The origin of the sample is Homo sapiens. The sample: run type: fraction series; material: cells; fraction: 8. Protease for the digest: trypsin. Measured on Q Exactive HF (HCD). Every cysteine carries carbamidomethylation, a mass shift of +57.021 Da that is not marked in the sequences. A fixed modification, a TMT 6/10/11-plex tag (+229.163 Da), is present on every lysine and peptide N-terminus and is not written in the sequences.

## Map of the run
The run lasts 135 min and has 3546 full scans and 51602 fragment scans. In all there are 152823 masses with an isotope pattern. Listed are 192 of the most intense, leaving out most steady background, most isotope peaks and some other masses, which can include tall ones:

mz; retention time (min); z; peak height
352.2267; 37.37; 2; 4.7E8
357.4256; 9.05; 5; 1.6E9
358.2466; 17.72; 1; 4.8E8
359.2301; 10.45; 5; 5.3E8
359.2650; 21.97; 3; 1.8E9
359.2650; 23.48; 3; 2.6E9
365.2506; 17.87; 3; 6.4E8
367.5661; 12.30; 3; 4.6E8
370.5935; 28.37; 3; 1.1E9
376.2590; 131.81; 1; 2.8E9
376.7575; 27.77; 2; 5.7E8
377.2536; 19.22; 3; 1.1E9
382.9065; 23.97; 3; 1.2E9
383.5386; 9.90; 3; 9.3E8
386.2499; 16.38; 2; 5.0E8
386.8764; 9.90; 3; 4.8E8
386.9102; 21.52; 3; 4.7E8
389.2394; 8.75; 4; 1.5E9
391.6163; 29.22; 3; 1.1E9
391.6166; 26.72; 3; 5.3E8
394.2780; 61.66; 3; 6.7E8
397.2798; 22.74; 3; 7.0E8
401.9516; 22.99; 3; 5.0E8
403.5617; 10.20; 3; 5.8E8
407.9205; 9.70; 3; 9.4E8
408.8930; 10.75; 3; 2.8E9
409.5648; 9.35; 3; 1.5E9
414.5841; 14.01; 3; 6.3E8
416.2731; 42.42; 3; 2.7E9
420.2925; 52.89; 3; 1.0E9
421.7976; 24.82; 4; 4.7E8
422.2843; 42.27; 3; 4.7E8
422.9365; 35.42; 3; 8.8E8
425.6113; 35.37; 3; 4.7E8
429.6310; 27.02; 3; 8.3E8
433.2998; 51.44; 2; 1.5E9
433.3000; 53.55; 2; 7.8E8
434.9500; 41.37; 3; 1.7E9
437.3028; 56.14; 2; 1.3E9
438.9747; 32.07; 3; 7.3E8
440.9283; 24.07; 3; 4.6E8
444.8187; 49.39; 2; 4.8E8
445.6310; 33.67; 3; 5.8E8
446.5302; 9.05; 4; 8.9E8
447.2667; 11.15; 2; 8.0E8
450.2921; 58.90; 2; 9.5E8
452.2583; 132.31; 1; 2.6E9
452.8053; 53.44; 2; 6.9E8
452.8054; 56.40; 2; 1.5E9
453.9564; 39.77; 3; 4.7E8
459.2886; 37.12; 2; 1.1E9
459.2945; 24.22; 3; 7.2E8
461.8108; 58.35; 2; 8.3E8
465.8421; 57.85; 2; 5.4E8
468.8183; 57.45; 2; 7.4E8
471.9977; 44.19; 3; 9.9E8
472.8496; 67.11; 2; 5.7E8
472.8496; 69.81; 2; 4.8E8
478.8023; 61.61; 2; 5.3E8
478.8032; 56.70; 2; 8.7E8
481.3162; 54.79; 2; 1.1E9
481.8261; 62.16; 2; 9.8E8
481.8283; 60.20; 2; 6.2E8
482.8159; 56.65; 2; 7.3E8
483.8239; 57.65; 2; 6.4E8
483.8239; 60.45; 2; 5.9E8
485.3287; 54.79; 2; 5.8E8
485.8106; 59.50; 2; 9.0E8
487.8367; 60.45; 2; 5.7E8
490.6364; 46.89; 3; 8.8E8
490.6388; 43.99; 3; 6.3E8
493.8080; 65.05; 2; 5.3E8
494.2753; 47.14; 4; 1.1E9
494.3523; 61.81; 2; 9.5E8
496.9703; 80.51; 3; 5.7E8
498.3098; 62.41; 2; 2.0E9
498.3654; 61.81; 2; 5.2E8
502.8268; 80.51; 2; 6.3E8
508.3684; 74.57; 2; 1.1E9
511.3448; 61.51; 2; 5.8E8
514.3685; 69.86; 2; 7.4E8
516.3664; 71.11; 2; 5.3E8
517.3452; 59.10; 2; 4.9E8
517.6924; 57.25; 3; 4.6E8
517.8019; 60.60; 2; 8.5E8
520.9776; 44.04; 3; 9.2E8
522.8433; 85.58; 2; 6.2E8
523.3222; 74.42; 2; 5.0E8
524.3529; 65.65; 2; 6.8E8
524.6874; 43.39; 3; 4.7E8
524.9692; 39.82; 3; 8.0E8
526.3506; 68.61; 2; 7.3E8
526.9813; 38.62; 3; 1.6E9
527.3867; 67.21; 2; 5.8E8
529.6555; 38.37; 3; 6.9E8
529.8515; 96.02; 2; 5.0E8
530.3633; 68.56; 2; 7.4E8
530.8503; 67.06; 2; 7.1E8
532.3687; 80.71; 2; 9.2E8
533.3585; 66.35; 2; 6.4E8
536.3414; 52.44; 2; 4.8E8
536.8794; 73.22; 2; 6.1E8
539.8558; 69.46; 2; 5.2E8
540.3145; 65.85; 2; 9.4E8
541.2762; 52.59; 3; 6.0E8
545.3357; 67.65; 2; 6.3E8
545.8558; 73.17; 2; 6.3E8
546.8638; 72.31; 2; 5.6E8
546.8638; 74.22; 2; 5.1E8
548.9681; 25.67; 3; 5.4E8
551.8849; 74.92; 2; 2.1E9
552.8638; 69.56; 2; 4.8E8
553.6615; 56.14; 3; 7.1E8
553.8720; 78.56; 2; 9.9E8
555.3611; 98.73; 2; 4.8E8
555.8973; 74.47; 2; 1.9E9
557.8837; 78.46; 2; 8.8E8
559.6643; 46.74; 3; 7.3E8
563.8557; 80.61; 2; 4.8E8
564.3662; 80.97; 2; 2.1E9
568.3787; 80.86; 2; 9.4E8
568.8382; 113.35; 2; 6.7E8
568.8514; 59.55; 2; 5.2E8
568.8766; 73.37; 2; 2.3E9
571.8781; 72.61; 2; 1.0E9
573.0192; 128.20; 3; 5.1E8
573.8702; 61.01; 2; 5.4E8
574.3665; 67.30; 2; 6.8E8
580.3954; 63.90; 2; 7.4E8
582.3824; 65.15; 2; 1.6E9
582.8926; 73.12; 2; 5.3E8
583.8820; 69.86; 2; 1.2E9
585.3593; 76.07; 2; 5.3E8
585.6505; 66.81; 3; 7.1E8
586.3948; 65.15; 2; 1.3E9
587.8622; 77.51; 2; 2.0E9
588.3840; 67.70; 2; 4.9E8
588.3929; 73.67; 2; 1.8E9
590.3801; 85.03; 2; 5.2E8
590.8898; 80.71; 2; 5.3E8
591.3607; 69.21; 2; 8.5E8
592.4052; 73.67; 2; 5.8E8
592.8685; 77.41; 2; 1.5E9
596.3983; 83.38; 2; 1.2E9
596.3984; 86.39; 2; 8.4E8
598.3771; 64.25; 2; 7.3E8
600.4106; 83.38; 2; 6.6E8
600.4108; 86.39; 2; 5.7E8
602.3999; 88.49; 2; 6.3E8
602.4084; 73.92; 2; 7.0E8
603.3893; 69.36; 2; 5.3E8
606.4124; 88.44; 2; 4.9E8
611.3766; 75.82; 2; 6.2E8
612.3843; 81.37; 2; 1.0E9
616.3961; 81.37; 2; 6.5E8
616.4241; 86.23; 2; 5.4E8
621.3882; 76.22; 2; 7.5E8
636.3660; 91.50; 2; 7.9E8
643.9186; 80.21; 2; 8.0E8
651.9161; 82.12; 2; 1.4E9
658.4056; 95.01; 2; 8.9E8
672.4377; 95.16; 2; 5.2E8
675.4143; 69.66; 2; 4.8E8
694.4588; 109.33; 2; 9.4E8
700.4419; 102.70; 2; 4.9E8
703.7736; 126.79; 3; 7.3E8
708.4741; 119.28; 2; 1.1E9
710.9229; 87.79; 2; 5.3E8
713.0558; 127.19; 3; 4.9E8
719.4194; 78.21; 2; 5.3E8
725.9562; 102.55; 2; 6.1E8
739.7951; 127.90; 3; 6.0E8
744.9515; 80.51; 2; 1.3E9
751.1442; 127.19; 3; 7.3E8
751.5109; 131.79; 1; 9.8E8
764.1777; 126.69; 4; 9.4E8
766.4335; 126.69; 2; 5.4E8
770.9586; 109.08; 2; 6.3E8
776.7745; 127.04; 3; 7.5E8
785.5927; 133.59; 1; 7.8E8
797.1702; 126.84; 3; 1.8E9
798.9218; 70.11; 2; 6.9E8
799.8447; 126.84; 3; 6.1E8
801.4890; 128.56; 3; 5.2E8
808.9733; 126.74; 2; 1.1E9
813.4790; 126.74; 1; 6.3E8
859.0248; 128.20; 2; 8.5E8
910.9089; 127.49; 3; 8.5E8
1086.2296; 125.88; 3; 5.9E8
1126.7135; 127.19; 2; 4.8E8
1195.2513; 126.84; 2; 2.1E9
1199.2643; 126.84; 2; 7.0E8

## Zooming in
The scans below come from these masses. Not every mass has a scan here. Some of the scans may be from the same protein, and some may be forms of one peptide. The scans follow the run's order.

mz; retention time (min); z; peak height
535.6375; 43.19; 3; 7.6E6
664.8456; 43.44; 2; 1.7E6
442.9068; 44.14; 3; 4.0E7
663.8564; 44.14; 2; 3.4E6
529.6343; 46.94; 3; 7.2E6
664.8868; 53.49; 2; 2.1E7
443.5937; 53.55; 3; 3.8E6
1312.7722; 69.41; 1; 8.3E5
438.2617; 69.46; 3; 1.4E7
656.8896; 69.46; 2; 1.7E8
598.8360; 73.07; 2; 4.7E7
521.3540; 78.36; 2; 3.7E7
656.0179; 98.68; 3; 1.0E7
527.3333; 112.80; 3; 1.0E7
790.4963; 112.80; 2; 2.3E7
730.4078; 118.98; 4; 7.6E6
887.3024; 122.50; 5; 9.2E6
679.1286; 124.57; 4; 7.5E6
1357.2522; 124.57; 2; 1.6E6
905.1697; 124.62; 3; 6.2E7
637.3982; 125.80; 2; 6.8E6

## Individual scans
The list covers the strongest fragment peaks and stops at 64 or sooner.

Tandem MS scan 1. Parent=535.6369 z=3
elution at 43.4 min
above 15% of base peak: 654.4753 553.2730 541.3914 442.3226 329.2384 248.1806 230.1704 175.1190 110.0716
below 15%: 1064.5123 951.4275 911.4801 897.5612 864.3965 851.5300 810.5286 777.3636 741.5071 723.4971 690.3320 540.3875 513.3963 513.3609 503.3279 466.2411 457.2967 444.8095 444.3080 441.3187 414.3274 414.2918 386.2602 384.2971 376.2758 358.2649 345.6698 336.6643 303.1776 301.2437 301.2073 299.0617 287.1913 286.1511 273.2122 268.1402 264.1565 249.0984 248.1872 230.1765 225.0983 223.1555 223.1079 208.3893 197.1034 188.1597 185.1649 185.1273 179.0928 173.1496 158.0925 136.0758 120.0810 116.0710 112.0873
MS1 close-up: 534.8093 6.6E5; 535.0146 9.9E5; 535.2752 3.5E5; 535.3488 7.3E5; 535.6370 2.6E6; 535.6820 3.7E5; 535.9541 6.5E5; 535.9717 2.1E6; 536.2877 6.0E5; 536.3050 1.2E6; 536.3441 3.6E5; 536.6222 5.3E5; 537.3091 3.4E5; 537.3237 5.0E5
What it could be:
1) VIVLSSSHSYQR 0.99
Source protein: Proteasome assembly chaperone 2 (PSMG2, Q969U7)
Ions assigned:
110.0716 → H immonium
112.0873 → R-NH3 immonium
136.0758 → Y immonium
158.0925 → y1-NH3+
175.1190 → y1+
197.1034 → int. SH-CO
225.0983 → int. SH
230.1704 → whole tag
286.1511 → y2-NH3+
301.2437 → a1+
303.1776 → y2+
329.2384 → b1+
336.6643 → y5-H2O++
345.6698 → y5++
414.3274 → a2+
442.3226 → b2+
466.2411 → y3+
513.3963 → a3+
541.3914 → b3+
553.2730 → y4+
654.4753 → b4+
690.3320 → y5+
723.4971 → b5-H2O+
741.5071 → b5+
777.3636 → y6+
810.5286 → b6-H2O+
864.3965 → y7+
897.5612 → b7-H2O+
951.4275 → y8+
1064.5123 → y9+

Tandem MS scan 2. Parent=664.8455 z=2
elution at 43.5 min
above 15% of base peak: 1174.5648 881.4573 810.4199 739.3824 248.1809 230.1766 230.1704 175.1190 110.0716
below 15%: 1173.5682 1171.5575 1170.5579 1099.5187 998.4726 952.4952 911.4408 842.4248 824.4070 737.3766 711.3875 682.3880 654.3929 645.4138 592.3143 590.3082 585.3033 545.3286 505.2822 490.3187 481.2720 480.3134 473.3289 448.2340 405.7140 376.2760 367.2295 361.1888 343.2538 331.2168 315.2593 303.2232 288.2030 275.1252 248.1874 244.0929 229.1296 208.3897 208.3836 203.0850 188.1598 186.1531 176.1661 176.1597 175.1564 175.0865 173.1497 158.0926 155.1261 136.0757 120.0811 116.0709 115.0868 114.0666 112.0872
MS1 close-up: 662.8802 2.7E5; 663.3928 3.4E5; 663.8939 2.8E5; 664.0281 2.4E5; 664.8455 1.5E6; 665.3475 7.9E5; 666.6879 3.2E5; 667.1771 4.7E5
What it could be:
1) TSSSFAAAMAR 0.99
Source protein: Multifunctional protein CAD (CAD, P27708)
Ions assigned:
112.0872 → R-NH3 immonium
120.0811 → F immonium
158.0926 → y1-NH3+
175.1190 → y1+
229.1296 → y2-NH3+
230.1704 → whole tag
303.2232 → a1+
331.2168 → b1+
361.1888 → int. FAAA
448.2340 → y4+
505.2822 → b3+
590.3082 → y6+
592.3143 → b4+
711.3875 → a5+
737.3766 → y7+
739.3824 → b5+
810.4199 → b6+
824.4070 → y8+
881.4573 → b7+
911.4408 → y9+
952.4952 → b8+
998.4726 → y10+

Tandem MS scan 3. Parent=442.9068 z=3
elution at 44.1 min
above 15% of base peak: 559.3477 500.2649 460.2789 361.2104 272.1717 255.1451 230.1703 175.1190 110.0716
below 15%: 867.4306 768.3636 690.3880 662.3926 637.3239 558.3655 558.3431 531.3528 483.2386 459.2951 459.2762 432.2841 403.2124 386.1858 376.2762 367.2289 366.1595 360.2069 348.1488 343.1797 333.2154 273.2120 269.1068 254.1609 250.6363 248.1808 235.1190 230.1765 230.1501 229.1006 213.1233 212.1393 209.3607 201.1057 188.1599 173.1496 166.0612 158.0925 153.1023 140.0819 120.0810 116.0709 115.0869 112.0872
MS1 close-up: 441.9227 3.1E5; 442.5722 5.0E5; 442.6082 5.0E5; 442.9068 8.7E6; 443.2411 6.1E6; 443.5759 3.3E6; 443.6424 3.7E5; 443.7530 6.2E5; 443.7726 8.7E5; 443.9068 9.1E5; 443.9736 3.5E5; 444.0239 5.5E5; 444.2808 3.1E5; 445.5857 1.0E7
What it could be:
1) MVVMHPMPR 0.99
Source protein: Multifunctional protein CAD (CAD, P27708)
Ions assigned:
110.0716 → H immonium
112.0872 → R-NH3 immonium
158.0925 → y1-NH3+
175.1190 → y1+
201.1057 → int. PM-CO
229.1006 → int. PM
230.1703 → whole tag
235.1190 → int. HP
250.6363 → y4++
254.1609 → y2-H2O+
255.1451 → y2-NH3+
269.1068 → int. MH
272.1717 → y2+
333.2154 → a1+
361.2104 → b1+
366.1595 → int. MHP
386.1858 → y3-NH3+
403.2124 → y3+
432.2841 → a2+
460.2789 → b2+
483.2386 → y4-NH3+
500.2649 → y4+
531.3528 → a3+
559.3477 → b3+
637.3239 → y5+
662.3926 → a4+
690.3880 → b4+
768.3636 → y6+
867.4306 → y7+

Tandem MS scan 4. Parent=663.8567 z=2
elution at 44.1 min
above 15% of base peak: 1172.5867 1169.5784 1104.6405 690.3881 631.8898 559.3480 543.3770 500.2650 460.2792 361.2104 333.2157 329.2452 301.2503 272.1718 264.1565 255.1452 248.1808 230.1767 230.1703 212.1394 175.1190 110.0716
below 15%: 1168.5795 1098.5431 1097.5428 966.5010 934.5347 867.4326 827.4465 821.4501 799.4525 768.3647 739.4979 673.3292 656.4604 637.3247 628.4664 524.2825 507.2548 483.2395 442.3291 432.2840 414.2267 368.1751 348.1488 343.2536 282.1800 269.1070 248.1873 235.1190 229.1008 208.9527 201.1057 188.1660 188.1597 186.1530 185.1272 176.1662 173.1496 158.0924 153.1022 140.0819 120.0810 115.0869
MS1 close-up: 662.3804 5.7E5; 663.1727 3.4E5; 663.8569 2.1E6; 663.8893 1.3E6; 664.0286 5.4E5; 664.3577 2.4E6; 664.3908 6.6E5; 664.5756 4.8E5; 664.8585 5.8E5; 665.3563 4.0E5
The same neutral mass as scan 3, in a different charge state and at about the same time. The peaks in common include that scan's b3+, b4+, y1+, y2+, y4+, y5+, y6+ and y7+.
What it could be:
1) MVVMHPMPR 0.99
Source protein: Multifunctional protein CAD (CAD, P27708)
Ions assigned:
110.0716 → H immonium
158.0924 → y1-NH3+
175.1190 → y1+
201.1057 → int. PM-CO
229.1008 → int. PM
230.1703 → whole tag
235.1190 → int. HP
255.1452 → y2-NH3+
269.1070 → int. MH
272.1718 → y2+
333.2157 → a1+
361.2104 → b1+
368.1751 → int. VMH
414.2267 → b5++
432.2840 → a2+
460.2792 → b2+
483.2395 → y4-NH3+
500.2650 → y4+
559.3480 → b3+
637.3247 → y5+
690.3881 → b4+
768.3647 → y6+
799.4525 → a5+
827.4465 → b5+
867.4326 → y7+
966.5010 → y8+

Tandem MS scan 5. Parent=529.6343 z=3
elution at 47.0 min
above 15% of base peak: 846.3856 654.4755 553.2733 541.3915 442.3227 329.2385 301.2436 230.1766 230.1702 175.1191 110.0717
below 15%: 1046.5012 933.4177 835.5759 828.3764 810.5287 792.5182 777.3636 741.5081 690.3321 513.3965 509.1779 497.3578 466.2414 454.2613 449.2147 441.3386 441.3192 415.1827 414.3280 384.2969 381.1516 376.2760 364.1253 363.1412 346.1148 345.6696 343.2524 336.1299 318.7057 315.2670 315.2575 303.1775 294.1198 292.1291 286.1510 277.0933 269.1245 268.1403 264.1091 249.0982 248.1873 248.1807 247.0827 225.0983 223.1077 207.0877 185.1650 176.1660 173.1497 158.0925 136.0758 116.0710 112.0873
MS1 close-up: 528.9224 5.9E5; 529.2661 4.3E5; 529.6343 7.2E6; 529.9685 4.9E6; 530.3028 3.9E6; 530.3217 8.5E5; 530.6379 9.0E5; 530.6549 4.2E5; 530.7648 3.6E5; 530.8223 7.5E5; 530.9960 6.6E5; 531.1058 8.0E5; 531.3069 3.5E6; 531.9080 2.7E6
Against scan 1, this peptide measures about 18.01 Da lighter. Shared peaks include that scan's b5+, y1+, y2+, y3+, y4+, y5+, y5++ and y6+. Shifted by that mass: that scan's y7+ to 846.3856, y8+ to 933.4177, y9+ to 1046.5012.
What it could be:
1) VIVLSS[-18.0106]SHSYQR 0.90
Source protein: Proteasome assembly chaperone 2 (PSMG2, Q969U7)
Ions assigned:
110.0717 → H immonium
112.0873 → R-NH3 immonium
136.0758 → Y immonium
158.0925 → y1-NH3+
175.1191 → y1+
207.0877 → int. SH-H2O
225.0983 → int. SH
230.1702 → whole tag
286.1510 → y2-NH3+
292.1291 → int. YQ
294.1198 → int. S[-18.0106]SH
301.2436 → a1+
303.1775 → y2+
329.2385 → b1+
345.6696 → y5++
381.1516 → int. SS[-18.0106]SH
414.3280 → a2+
415.1827 → y7-NH3++
442.3227 → b2+
449.2147 → y3-NH3+
466.2414 → y3+
513.3965 → a3+
541.3915 → b3+
553.2733 → y4+
654.4755 → b4+
690.3321 → y5+
741.5081 → b5+
777.3636 → y6+
792.5182 → b6-H2O+
810.5287 → b6+
828.3764 → y7-H2O+
846.3856 → y7+
933.4177 → y8+
1046.5012 → y9+

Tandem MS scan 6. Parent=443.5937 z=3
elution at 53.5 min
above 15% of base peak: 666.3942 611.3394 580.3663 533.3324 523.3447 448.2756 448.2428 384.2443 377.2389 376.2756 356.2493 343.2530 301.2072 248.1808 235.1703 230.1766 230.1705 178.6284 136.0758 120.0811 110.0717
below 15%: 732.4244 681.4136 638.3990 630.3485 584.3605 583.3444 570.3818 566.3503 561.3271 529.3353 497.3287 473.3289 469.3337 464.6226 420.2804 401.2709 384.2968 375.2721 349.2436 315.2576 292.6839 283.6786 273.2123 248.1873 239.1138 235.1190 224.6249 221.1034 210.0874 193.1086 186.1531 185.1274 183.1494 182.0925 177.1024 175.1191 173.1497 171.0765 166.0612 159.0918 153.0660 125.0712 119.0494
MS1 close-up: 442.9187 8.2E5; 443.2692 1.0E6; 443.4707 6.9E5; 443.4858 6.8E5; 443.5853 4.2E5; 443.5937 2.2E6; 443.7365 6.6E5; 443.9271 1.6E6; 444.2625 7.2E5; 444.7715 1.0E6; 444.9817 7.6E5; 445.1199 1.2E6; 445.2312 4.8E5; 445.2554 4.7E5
What it could be:
1) AM[+15.9949]LSTGFK 0.99
Source protein: Multifunctional protein CAD (CAD, P27708) (or a close relative)
Ions assigned:
120.0811 → F immonium
230.1705 → whole tag
273.2123 → a1+
301.2072 → b1+
376.2756 → y1+
384.2443 → b2-CH4SO+
448.2428 → b2+
497.3287 → b3-CH4SO+
523.3447 → y2+
533.3324 → a3+
561.3271 → b3+
580.3663 → y3+
584.3605 → b4-CH4SO+
630.3485 → b4-H2O+
681.4136 → y4+

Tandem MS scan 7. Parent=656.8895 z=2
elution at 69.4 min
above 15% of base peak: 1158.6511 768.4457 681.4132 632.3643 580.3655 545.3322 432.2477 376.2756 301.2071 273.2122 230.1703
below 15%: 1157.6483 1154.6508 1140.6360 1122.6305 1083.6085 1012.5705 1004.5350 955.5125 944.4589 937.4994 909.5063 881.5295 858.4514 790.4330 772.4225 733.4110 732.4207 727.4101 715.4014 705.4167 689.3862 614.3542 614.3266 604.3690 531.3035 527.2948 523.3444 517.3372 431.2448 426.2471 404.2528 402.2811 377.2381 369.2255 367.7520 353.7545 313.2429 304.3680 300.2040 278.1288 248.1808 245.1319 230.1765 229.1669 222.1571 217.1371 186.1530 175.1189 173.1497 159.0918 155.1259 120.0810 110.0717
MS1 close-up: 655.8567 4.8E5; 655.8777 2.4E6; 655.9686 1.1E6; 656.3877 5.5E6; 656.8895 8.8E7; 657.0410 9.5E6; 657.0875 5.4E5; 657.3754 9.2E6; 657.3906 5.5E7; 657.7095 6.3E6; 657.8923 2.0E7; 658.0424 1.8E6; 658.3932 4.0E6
Compared with scan 6, this peptide measures about 15.99 Da lighter. Shared peaks include scan 6's b1+, y1+, y2+, y3+ and y4+. Shifted by that mass: scan 6's b2+ to 432.2477, b3+ to 545.3322.
What it could be:
1) AMLSTGFK 0.99
Source protein: Multifunctional protein CAD (CAD, P27708) (or a close relative)
Ions assigned:
120.0810 → F immonium
217.1371 → int. ML-CO
230.1703 → whole tag
245.1319 → int. ML
273.2122 → a1+
301.2071 → b1+
376.2756 → y1+
404.2528 → a2+
432.2477 → b2+
517.3372 → a3+
523.3444 → y2+
545.3322 → b3+
580.3655 → y3+
604.3690 → a4+
614.3542 → b4-H2O+
632.3643 → b4+
681.4132 → y4+
705.4167 → a5+
715.4014 → b5-H2O+
733.4110 → b5+
768.4457 → y5+
772.4225 → b6-H2O+
790.4330 → b6+
881.5295 → y6+
909.5063 → a7+
937.4994 → b7+
1012.5705 → y7+

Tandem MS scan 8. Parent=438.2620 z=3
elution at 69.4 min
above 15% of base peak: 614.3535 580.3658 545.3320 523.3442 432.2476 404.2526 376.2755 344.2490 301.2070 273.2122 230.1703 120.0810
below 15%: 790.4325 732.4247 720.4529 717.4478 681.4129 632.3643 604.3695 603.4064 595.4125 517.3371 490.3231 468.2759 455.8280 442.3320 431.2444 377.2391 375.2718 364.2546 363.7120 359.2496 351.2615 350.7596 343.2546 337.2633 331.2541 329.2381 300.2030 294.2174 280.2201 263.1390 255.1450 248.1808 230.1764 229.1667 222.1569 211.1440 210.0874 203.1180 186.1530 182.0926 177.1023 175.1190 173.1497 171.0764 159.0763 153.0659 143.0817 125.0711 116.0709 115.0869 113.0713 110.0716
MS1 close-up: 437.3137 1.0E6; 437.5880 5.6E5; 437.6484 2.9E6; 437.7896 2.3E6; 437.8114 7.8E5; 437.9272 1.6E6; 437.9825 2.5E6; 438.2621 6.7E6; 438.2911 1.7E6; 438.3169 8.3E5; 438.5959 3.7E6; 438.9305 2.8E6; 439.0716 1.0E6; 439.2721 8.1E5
The same neutral mass as scan 7, in a different charge state and at about the same time. Shared peaks include that scan's b2+, b3+, b4+, b6+, y1+, y2+, y3+ and y4+.
What it could be:
1) AMLSTGFK 0.99
Source protein: Multifunctional protein CAD (CAD, P27708) (or a close relative)
Ions assigned:
120.0810 → F immonium
159.0763 → int. TG
230.1703 → whole tag
273.2122 → a1+
301.2070 → b1+
359.2496 → y1-NH3+
376.2755 → y1+
404.2526 → a2+
432.2476 → b2+
517.3371 → a3+
523.3442 → y2+
545.3320 → b3+
580.3658 → y3+
604.3695 → a4+
614.3535 → b4-H2O+
632.3643 → b4+
681.4129 → y4+
790.4325 → b6+

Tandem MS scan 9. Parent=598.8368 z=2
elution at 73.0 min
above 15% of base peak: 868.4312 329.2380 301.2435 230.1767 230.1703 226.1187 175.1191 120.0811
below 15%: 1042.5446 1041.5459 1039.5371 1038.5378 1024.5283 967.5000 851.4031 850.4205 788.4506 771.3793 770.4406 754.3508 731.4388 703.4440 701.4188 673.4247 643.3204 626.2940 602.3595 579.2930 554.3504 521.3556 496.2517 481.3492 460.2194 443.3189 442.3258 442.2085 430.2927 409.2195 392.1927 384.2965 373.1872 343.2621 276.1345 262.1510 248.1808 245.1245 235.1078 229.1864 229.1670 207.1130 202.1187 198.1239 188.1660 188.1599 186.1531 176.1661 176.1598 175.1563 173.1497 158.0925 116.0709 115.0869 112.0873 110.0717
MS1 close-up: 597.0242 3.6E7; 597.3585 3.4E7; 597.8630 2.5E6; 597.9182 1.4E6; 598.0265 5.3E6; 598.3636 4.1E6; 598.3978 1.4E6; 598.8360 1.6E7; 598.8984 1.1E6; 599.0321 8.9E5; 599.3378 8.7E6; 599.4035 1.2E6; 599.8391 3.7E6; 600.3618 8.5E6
What it could be:
1) VPQFSFSR 0.99
Source protein: Multifunctional protein CAD (CAD, P27708)
Ions assigned:
112.0873 → R-NH3 immonium
120.0811 → F immonium
158.0925 → y1-NH3+
175.1191 → y1+
230.1703 → whole tag
245.1245 → y2-NH3+
262.1510 → y2+
301.2435 → a1+
329.2380 → b1+
373.1872 → int. PQF
392.1927 → y3-NH3+
409.2195 → y3+
460.2194 → int. PQFS
496.2517 → y4+
554.3504 → b3+
626.2940 → y5-NH3+
643.3204 → y5+
673.4247 → a4+
701.4188 → b4+
754.3508 → y6-NH3+
770.4406 → b5-H2O+
771.3793 → y6+
788.4506 → b5+
850.4205 → y7-H2O+
851.4031 → y7-NH3+
868.4312 → y7+

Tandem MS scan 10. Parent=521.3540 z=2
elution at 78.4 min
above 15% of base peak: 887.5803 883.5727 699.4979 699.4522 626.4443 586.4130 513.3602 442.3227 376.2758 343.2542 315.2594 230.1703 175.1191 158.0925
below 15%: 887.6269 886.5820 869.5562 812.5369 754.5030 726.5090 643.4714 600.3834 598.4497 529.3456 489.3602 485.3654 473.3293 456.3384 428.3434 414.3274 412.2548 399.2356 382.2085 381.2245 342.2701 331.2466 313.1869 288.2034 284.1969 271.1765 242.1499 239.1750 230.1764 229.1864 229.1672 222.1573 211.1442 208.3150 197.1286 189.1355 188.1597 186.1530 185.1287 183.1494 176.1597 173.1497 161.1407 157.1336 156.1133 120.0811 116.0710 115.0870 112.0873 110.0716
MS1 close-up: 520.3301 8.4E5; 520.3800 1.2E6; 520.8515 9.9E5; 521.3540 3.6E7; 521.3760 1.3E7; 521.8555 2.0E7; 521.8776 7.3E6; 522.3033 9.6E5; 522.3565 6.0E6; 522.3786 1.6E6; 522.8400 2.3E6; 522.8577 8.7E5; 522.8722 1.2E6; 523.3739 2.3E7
What it could be:
1) LVALQLR 0.99
Source protein: Proteasome assembly chaperone 2 (PSMG2, Q969U7)
Ions assigned:
112.0873 → R-NH3 immonium
157.1336 → int. AL-CO
158.0925 → y1-NH3+
175.1191 → y1+
185.1287 → int. AL
230.1703 → whole tag
242.1499 → int. LQ
271.1765 → y2-NH3+
284.1969 → int. VAL
288.2034 → y2+
313.1869 → int. ALQ
315.2594 → a1+
343.2542 → b1+
399.2356 → y3-NH3+
412.2548 → int. VALQ
414.3274 → a2+
442.3227 → b2+
485.3654 → a3+
513.3602 → b3+
529.3456 → y4+
598.4497 → a4+
600.3834 → y5+
626.4443 → b4+
699.4522 → y6+
726.5090 → a5+
754.5030 → b5+

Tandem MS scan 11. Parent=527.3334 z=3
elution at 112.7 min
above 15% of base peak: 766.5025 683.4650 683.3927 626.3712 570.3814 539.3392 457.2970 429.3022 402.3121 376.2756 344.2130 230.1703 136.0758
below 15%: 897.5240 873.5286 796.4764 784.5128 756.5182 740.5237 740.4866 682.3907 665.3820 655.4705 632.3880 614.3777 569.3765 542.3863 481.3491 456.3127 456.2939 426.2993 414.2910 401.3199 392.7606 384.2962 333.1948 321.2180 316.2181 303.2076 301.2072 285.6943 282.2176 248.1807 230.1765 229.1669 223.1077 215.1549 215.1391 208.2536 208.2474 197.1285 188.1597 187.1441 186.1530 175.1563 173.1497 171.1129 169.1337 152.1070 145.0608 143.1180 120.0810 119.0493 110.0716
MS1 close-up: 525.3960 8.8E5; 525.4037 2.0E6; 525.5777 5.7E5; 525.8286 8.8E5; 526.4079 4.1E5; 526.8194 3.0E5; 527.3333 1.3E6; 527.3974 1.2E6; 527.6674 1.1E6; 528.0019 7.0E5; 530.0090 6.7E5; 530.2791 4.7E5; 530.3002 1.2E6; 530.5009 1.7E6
What it could be:
1) NILLTIGSYK 0.99
Source protein: Multifunctional protein CAD (CAD, P27708)
Ions assigned:
136.0758 → Y immonium
143.1180 → int. IG-CO
145.0608 → int. GS
171.1129 → int. IG
187.1441 → int. LT-CO
197.1285 → int. LT-H2O
215.1391 → int. LT
230.1703 → whole tag
316.2181 → a1+
333.1948 → y4-H2O++
344.2130 → b1+
376.2756 → y1+
429.3022 → a2+
457.2970 → b2+
539.3392 → y2+
542.3863 → a3+
570.3814 → b3+
626.3712 → y3+
655.4705 → a4+
665.3820 → y4-H2O+
683.3927 → y4+
683.4650 → b4+
756.5182 → a5+
766.5025 → b5-H2O+
784.5128 → b5+
796.4764 → y5+
897.5240 → y6+

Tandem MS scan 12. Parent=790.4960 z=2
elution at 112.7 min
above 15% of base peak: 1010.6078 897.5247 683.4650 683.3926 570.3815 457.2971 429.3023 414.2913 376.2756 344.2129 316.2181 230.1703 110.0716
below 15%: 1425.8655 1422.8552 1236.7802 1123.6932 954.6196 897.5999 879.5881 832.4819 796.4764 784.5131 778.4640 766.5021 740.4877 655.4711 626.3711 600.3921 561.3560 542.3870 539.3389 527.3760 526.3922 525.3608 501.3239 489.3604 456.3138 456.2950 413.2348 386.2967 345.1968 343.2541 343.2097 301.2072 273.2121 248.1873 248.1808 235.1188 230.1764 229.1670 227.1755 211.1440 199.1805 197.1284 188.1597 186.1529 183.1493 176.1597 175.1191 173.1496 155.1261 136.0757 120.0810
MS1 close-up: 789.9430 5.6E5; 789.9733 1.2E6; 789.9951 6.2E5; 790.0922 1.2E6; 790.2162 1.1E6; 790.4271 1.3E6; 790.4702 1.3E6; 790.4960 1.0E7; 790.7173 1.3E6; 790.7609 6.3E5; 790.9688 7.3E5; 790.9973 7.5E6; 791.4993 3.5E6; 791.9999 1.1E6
The same neutral mass as scan 11, at another charge and at about the same time. Recurring here: scan 11's b4+, b5+, y1+, y2+, y3+, y4+, y5+ and y6+.
What it could be:
1) NILLTIGSYK 0.99
Source protein: Multifunctional protein CAD (CAD, P27708)
Ions assigned:
136.0757 → Y immonium
199.1805 → int. IL-CO
227.1755 → int. IL
230.1703 → whole tag
316.2181 → a1+
344.2129 → b1+
376.2756 → y1+
429.3023 → a2+
457.2971 → b2+
539.3389 → y2+
542.3870 → a3+
570.3815 → b3+
626.3711 → y3+
655.4711 → a4+
683.3926 → y4+
683.4650 → b4+
766.5021 → b5-H2O+
778.4640 → y5-H2O+
784.5131 → b5+
796.4764 → y5+
879.5881 → b6-H2O+
897.5247 → y6+
897.5999 → b6+
954.6196 → b7+
1010.6078 → y7+
1123.6932 → y8+
1236.7802 → y9+

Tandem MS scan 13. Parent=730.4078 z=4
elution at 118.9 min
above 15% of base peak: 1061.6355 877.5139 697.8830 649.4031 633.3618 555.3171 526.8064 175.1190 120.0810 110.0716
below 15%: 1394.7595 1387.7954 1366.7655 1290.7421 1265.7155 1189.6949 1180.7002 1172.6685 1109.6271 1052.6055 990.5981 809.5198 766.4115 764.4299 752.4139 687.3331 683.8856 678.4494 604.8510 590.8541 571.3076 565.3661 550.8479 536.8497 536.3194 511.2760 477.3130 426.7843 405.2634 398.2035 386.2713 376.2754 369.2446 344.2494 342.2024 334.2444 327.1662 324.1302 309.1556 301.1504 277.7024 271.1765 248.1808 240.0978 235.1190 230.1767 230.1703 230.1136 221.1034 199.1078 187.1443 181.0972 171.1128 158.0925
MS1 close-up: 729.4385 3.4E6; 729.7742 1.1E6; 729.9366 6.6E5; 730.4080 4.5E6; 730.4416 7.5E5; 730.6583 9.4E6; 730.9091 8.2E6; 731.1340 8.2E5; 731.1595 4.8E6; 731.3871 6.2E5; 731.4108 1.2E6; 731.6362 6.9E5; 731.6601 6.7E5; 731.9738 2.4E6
What it could be:
1) RPVINAGDGVGEHPTQALLDIFTIR 0.99
Source protein: Multifunctional protein CAD (CAD, P27708)
Ions assigned:
110.0716 → H immonium
120.0810 → F immonium
158.0925 → y1-NH3+
171.1128 → int. PT-CO
175.1190 → y1+
181.0972 → int. PT-H2O
199.1078 → int. PT
230.1136 → int. TQ
230.1703 → whole tag
235.1190 → int. HP
271.1765 → y2-NH3+
301.1504 → int. TQA
309.1556 → int. PTQ-H2O
324.1302 → int. GEH
327.1662 → int. PTQ
342.2024 → int. LLD
386.2713 → b1+
398.2035 → int. PTQA
405.2634 → b5++
511.2760 → b13+++
526.8064 → b8++
536.3194 → y4+
555.3171 → b9++
565.3661 → b3-NH3+
604.8510 → b10++
633.3618 → b11++
649.4031 → y5+
678.4494 → b4-NH3+
697.8830 → b12++
764.4299 → y6+
766.4115 → b13++
809.5198 → b5+
877.5139 → y7+
990.5981 → y8+
1052.6055 → b8+
1061.6355 → y9+
1109.6271 → b9+
1172.6685 → y10-NH3+
1189.6949 → y10+
1265.7155 → b11+
1290.7421 → y11+
1366.7655 → a12+
1387.7954 → y12+
1394.7595 → b12+

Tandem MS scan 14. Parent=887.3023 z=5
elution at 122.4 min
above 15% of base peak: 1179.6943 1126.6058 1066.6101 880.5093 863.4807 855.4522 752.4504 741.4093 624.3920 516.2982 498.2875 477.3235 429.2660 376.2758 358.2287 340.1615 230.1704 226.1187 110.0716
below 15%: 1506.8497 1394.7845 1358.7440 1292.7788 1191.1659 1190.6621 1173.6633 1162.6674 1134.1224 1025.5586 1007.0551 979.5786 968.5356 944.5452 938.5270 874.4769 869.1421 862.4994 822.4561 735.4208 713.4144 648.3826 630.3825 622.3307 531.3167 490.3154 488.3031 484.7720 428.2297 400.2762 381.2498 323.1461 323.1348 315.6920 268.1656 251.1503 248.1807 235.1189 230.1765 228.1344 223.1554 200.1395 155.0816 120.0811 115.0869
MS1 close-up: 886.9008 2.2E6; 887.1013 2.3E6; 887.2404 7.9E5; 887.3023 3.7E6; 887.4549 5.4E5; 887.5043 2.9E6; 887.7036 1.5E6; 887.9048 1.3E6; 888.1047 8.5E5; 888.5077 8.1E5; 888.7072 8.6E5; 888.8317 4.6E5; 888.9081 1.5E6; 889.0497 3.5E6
What it could be:
1) QASPQNLGTPGLLHPQTSPLLHSLVGQHILSVQQFTK picked at isotope +2 0.95
Source protein: Multifunctional protein CAD (CAD, P27708)
Ions assigned:
110.0716 → H immonium
120.0811 → F immonium
155.0816 → int. PG
200.1395 → int. NL-CO
223.1554 → int. LH-CO
226.1187 → int. PQ
228.1344 → int. NL
230.1704 → whole tag
235.1189 → int. HP
251.1503 → int. LH
268.1656 → int. PGL
323.1461 → int. GQH
340.1615 → int. PQN
358.2287 → b1+
376.2758 → y1+
381.2498 → int. PGLL
429.2660 → b2+
477.3235 → y2+
488.3031 → a3+
498.2875 → b3-H2O+
516.2982 → b3+
624.3920 → y3+
713.4144 → a5+
735.4208 → y4-NH3+
741.4093 → b5+
752.4504 → y4+
822.4561 → b14++
855.4522 → b6+
862.4994 → y5-H2O+
863.4807 → y5-NH3+
880.5093 → y5+
968.5356 → b7+
979.5786 → y6+
1025.5586 → b8+
1066.6101 → y7+
1126.6058 → b9+
1134.1224 → b20++
1162.6674 → y8-NH3+
1179.6943 → y8+
1190.6621 → b21++
1191.1659 → b21++ isotope
1292.7788 → y9+
1506.8497 → b13+

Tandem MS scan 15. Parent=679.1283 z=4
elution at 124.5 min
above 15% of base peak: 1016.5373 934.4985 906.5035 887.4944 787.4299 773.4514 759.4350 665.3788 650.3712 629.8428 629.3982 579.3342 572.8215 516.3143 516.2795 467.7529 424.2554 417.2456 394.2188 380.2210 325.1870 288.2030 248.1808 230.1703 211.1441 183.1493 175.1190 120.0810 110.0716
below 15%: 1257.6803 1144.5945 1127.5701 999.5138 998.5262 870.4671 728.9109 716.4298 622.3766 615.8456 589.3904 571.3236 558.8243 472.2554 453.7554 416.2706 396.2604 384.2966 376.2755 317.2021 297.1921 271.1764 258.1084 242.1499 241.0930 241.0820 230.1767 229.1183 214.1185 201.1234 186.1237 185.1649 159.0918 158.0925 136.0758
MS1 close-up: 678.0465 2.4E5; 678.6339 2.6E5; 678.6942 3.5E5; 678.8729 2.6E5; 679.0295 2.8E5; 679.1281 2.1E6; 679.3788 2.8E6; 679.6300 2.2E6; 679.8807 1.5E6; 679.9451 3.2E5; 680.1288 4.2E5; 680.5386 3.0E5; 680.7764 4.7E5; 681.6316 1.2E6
What it could be:
1) SVYAHFPINVVIQENGSLVEIR 0.99
Source protein: Large ribosomal subunit protein uL6 (RPL9, P32969)
Ions assigned:
110.0716 → H immonium
120.0810 → F immonium
136.0758 → Y immonium
158.0925 → y1-NH3+
175.1190 → y1+
183.1493 → int. PI-CO
186.1237 → int. NV-CO
201.1234 → int. SL
211.1441 → int. PI
214.1185 → int. NV
229.1183 → int. VE
230.1703 → whole tag
242.1499 → int. IQ
258.1084 → int. QE
271.1764 → y2-NH3+
288.2030 → y2+
317.2021 → b1+
325.1870 → int. PIN
394.2188 → b5++
416.2706 → b2+
417.2456 → y3+
424.2554 → int. PINV
467.7529 → b6++
472.2554 → int. FPIN
516.2795 → b7++
516.3143 → y4+
572.8215 → b8++
579.3342 → b3+
622.3766 → a4+
629.3982 → y5+
629.8428 → b9++
650.3712 → b4+
716.4298 → y6+
728.9109 → b11++
759.4350 → a5+
773.4514 → y7+
787.4299 → b5+
870.4671 → y8-NH3+
887.4944 → y8+
906.5035 → a6+
934.4985 → b6+
998.5262 → y9-H2O+
999.5138 → y9-NH3+
1016.5373 → y9+
1127.5701 → y10-NH3+
1144.5945 → y10+
1257.6803 → y11+

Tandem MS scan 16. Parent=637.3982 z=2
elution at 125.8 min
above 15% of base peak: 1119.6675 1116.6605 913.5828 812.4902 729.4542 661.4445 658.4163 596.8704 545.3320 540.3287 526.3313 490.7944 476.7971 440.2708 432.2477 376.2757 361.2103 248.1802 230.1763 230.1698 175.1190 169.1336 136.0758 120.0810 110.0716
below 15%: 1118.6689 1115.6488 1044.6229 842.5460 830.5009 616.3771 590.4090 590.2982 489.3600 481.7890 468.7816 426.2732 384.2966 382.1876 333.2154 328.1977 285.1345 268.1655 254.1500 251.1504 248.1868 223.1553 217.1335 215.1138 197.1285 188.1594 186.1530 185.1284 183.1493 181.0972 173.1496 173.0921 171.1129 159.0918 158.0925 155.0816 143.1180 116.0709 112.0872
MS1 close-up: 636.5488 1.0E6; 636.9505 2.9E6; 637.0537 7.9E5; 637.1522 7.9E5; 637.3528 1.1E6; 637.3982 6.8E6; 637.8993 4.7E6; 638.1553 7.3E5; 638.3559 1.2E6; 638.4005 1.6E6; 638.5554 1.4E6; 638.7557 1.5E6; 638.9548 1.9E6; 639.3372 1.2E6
What it could be:
1) MALLATVLGR 0.99
Source protein: Multifunctional protein CAD (CAD, P27708)
Ions assigned:
112.0872 → R-NH3 immonium
158.0925 → y1-NH3+
175.1190 → y1+
215.1138 → y2-NH3+
230.1698 → whole tag
328.1977 → y3-NH3+
333.2154 → a1+
361.2103 → b1+
432.2477 → b2+
545.3320 → b3+
616.3771 → y6+
658.4163 → b4+
729.4542 → b5+
812.4902 → b6-H2O+
830.5009 → b6+
842.5460 → y8+
913.5828 → y9+

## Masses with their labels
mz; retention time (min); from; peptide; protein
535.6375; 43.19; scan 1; VIVLSSSHSYQR; PSMG2
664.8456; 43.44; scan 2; TSSSFAAAMAR; CAD
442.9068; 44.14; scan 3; MVVMHPMPR; CAD
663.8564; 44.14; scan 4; MVVMHPMPR; CAD
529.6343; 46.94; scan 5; VIVLSS[-18.0106]SHSYQR; PSMG2
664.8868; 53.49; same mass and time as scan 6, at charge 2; AM[+15.9949]LSTGFK; CAD (or a close relative)
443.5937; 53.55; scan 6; AM[+15.9949]LSTGFK; CAD (or a close relative)
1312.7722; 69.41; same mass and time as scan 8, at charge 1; AMLSTGFK; CAD (or a close relative)
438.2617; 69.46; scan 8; AMLSTGFK; CAD (or a close relative)
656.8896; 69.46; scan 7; AMLSTGFK; CAD (or a close relative)
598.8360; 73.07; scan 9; VPQFSFSR; CAD
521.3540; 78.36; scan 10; LVALQLR; PSMG2
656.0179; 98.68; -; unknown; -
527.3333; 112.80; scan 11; NILLTIGSYK; CAD
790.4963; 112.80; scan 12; NILLTIGSYK; CAD
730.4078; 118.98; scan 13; RPVINAGDGVGEHPTQALLDIFTIR; CAD
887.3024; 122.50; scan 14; QASPQNLGTPGLLHPQTSPLLHSLVGQHILSVQQFTK picked at isotope +2; CAD
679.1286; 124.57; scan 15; SVYAHFPINVVIQENGSLVEIR; RPL9
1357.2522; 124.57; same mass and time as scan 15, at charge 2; SVYAHFPINVVIQENGSLVEIR; RPL9
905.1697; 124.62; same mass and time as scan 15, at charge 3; SVYAHFPINVVIQENGSLVEIR; RPL9
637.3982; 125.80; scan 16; MALLATVLGR; CAD

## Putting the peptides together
- Scans 1, 5 and 10: 2 peptides of Proteasome assembly chaperone 2 (PSMG2, Q969U7). These scans cover residues 85-91 and 118-129 of its 264 residues.
- Scans 2, 3, 4, 6, 7, 8, 9, 11, 12, 13, 14 and 16: 8 peptides of Multifunctional protein CAD (CAD, P27708). These scans cover residues 1263-1270, 1302-1309, 1314-1323, 1898-1934, 1976-1986, 2040-2064, 2179-2187 and 2215-2224 of its 2225 residues. 1 of the peptides could also come from a close relative.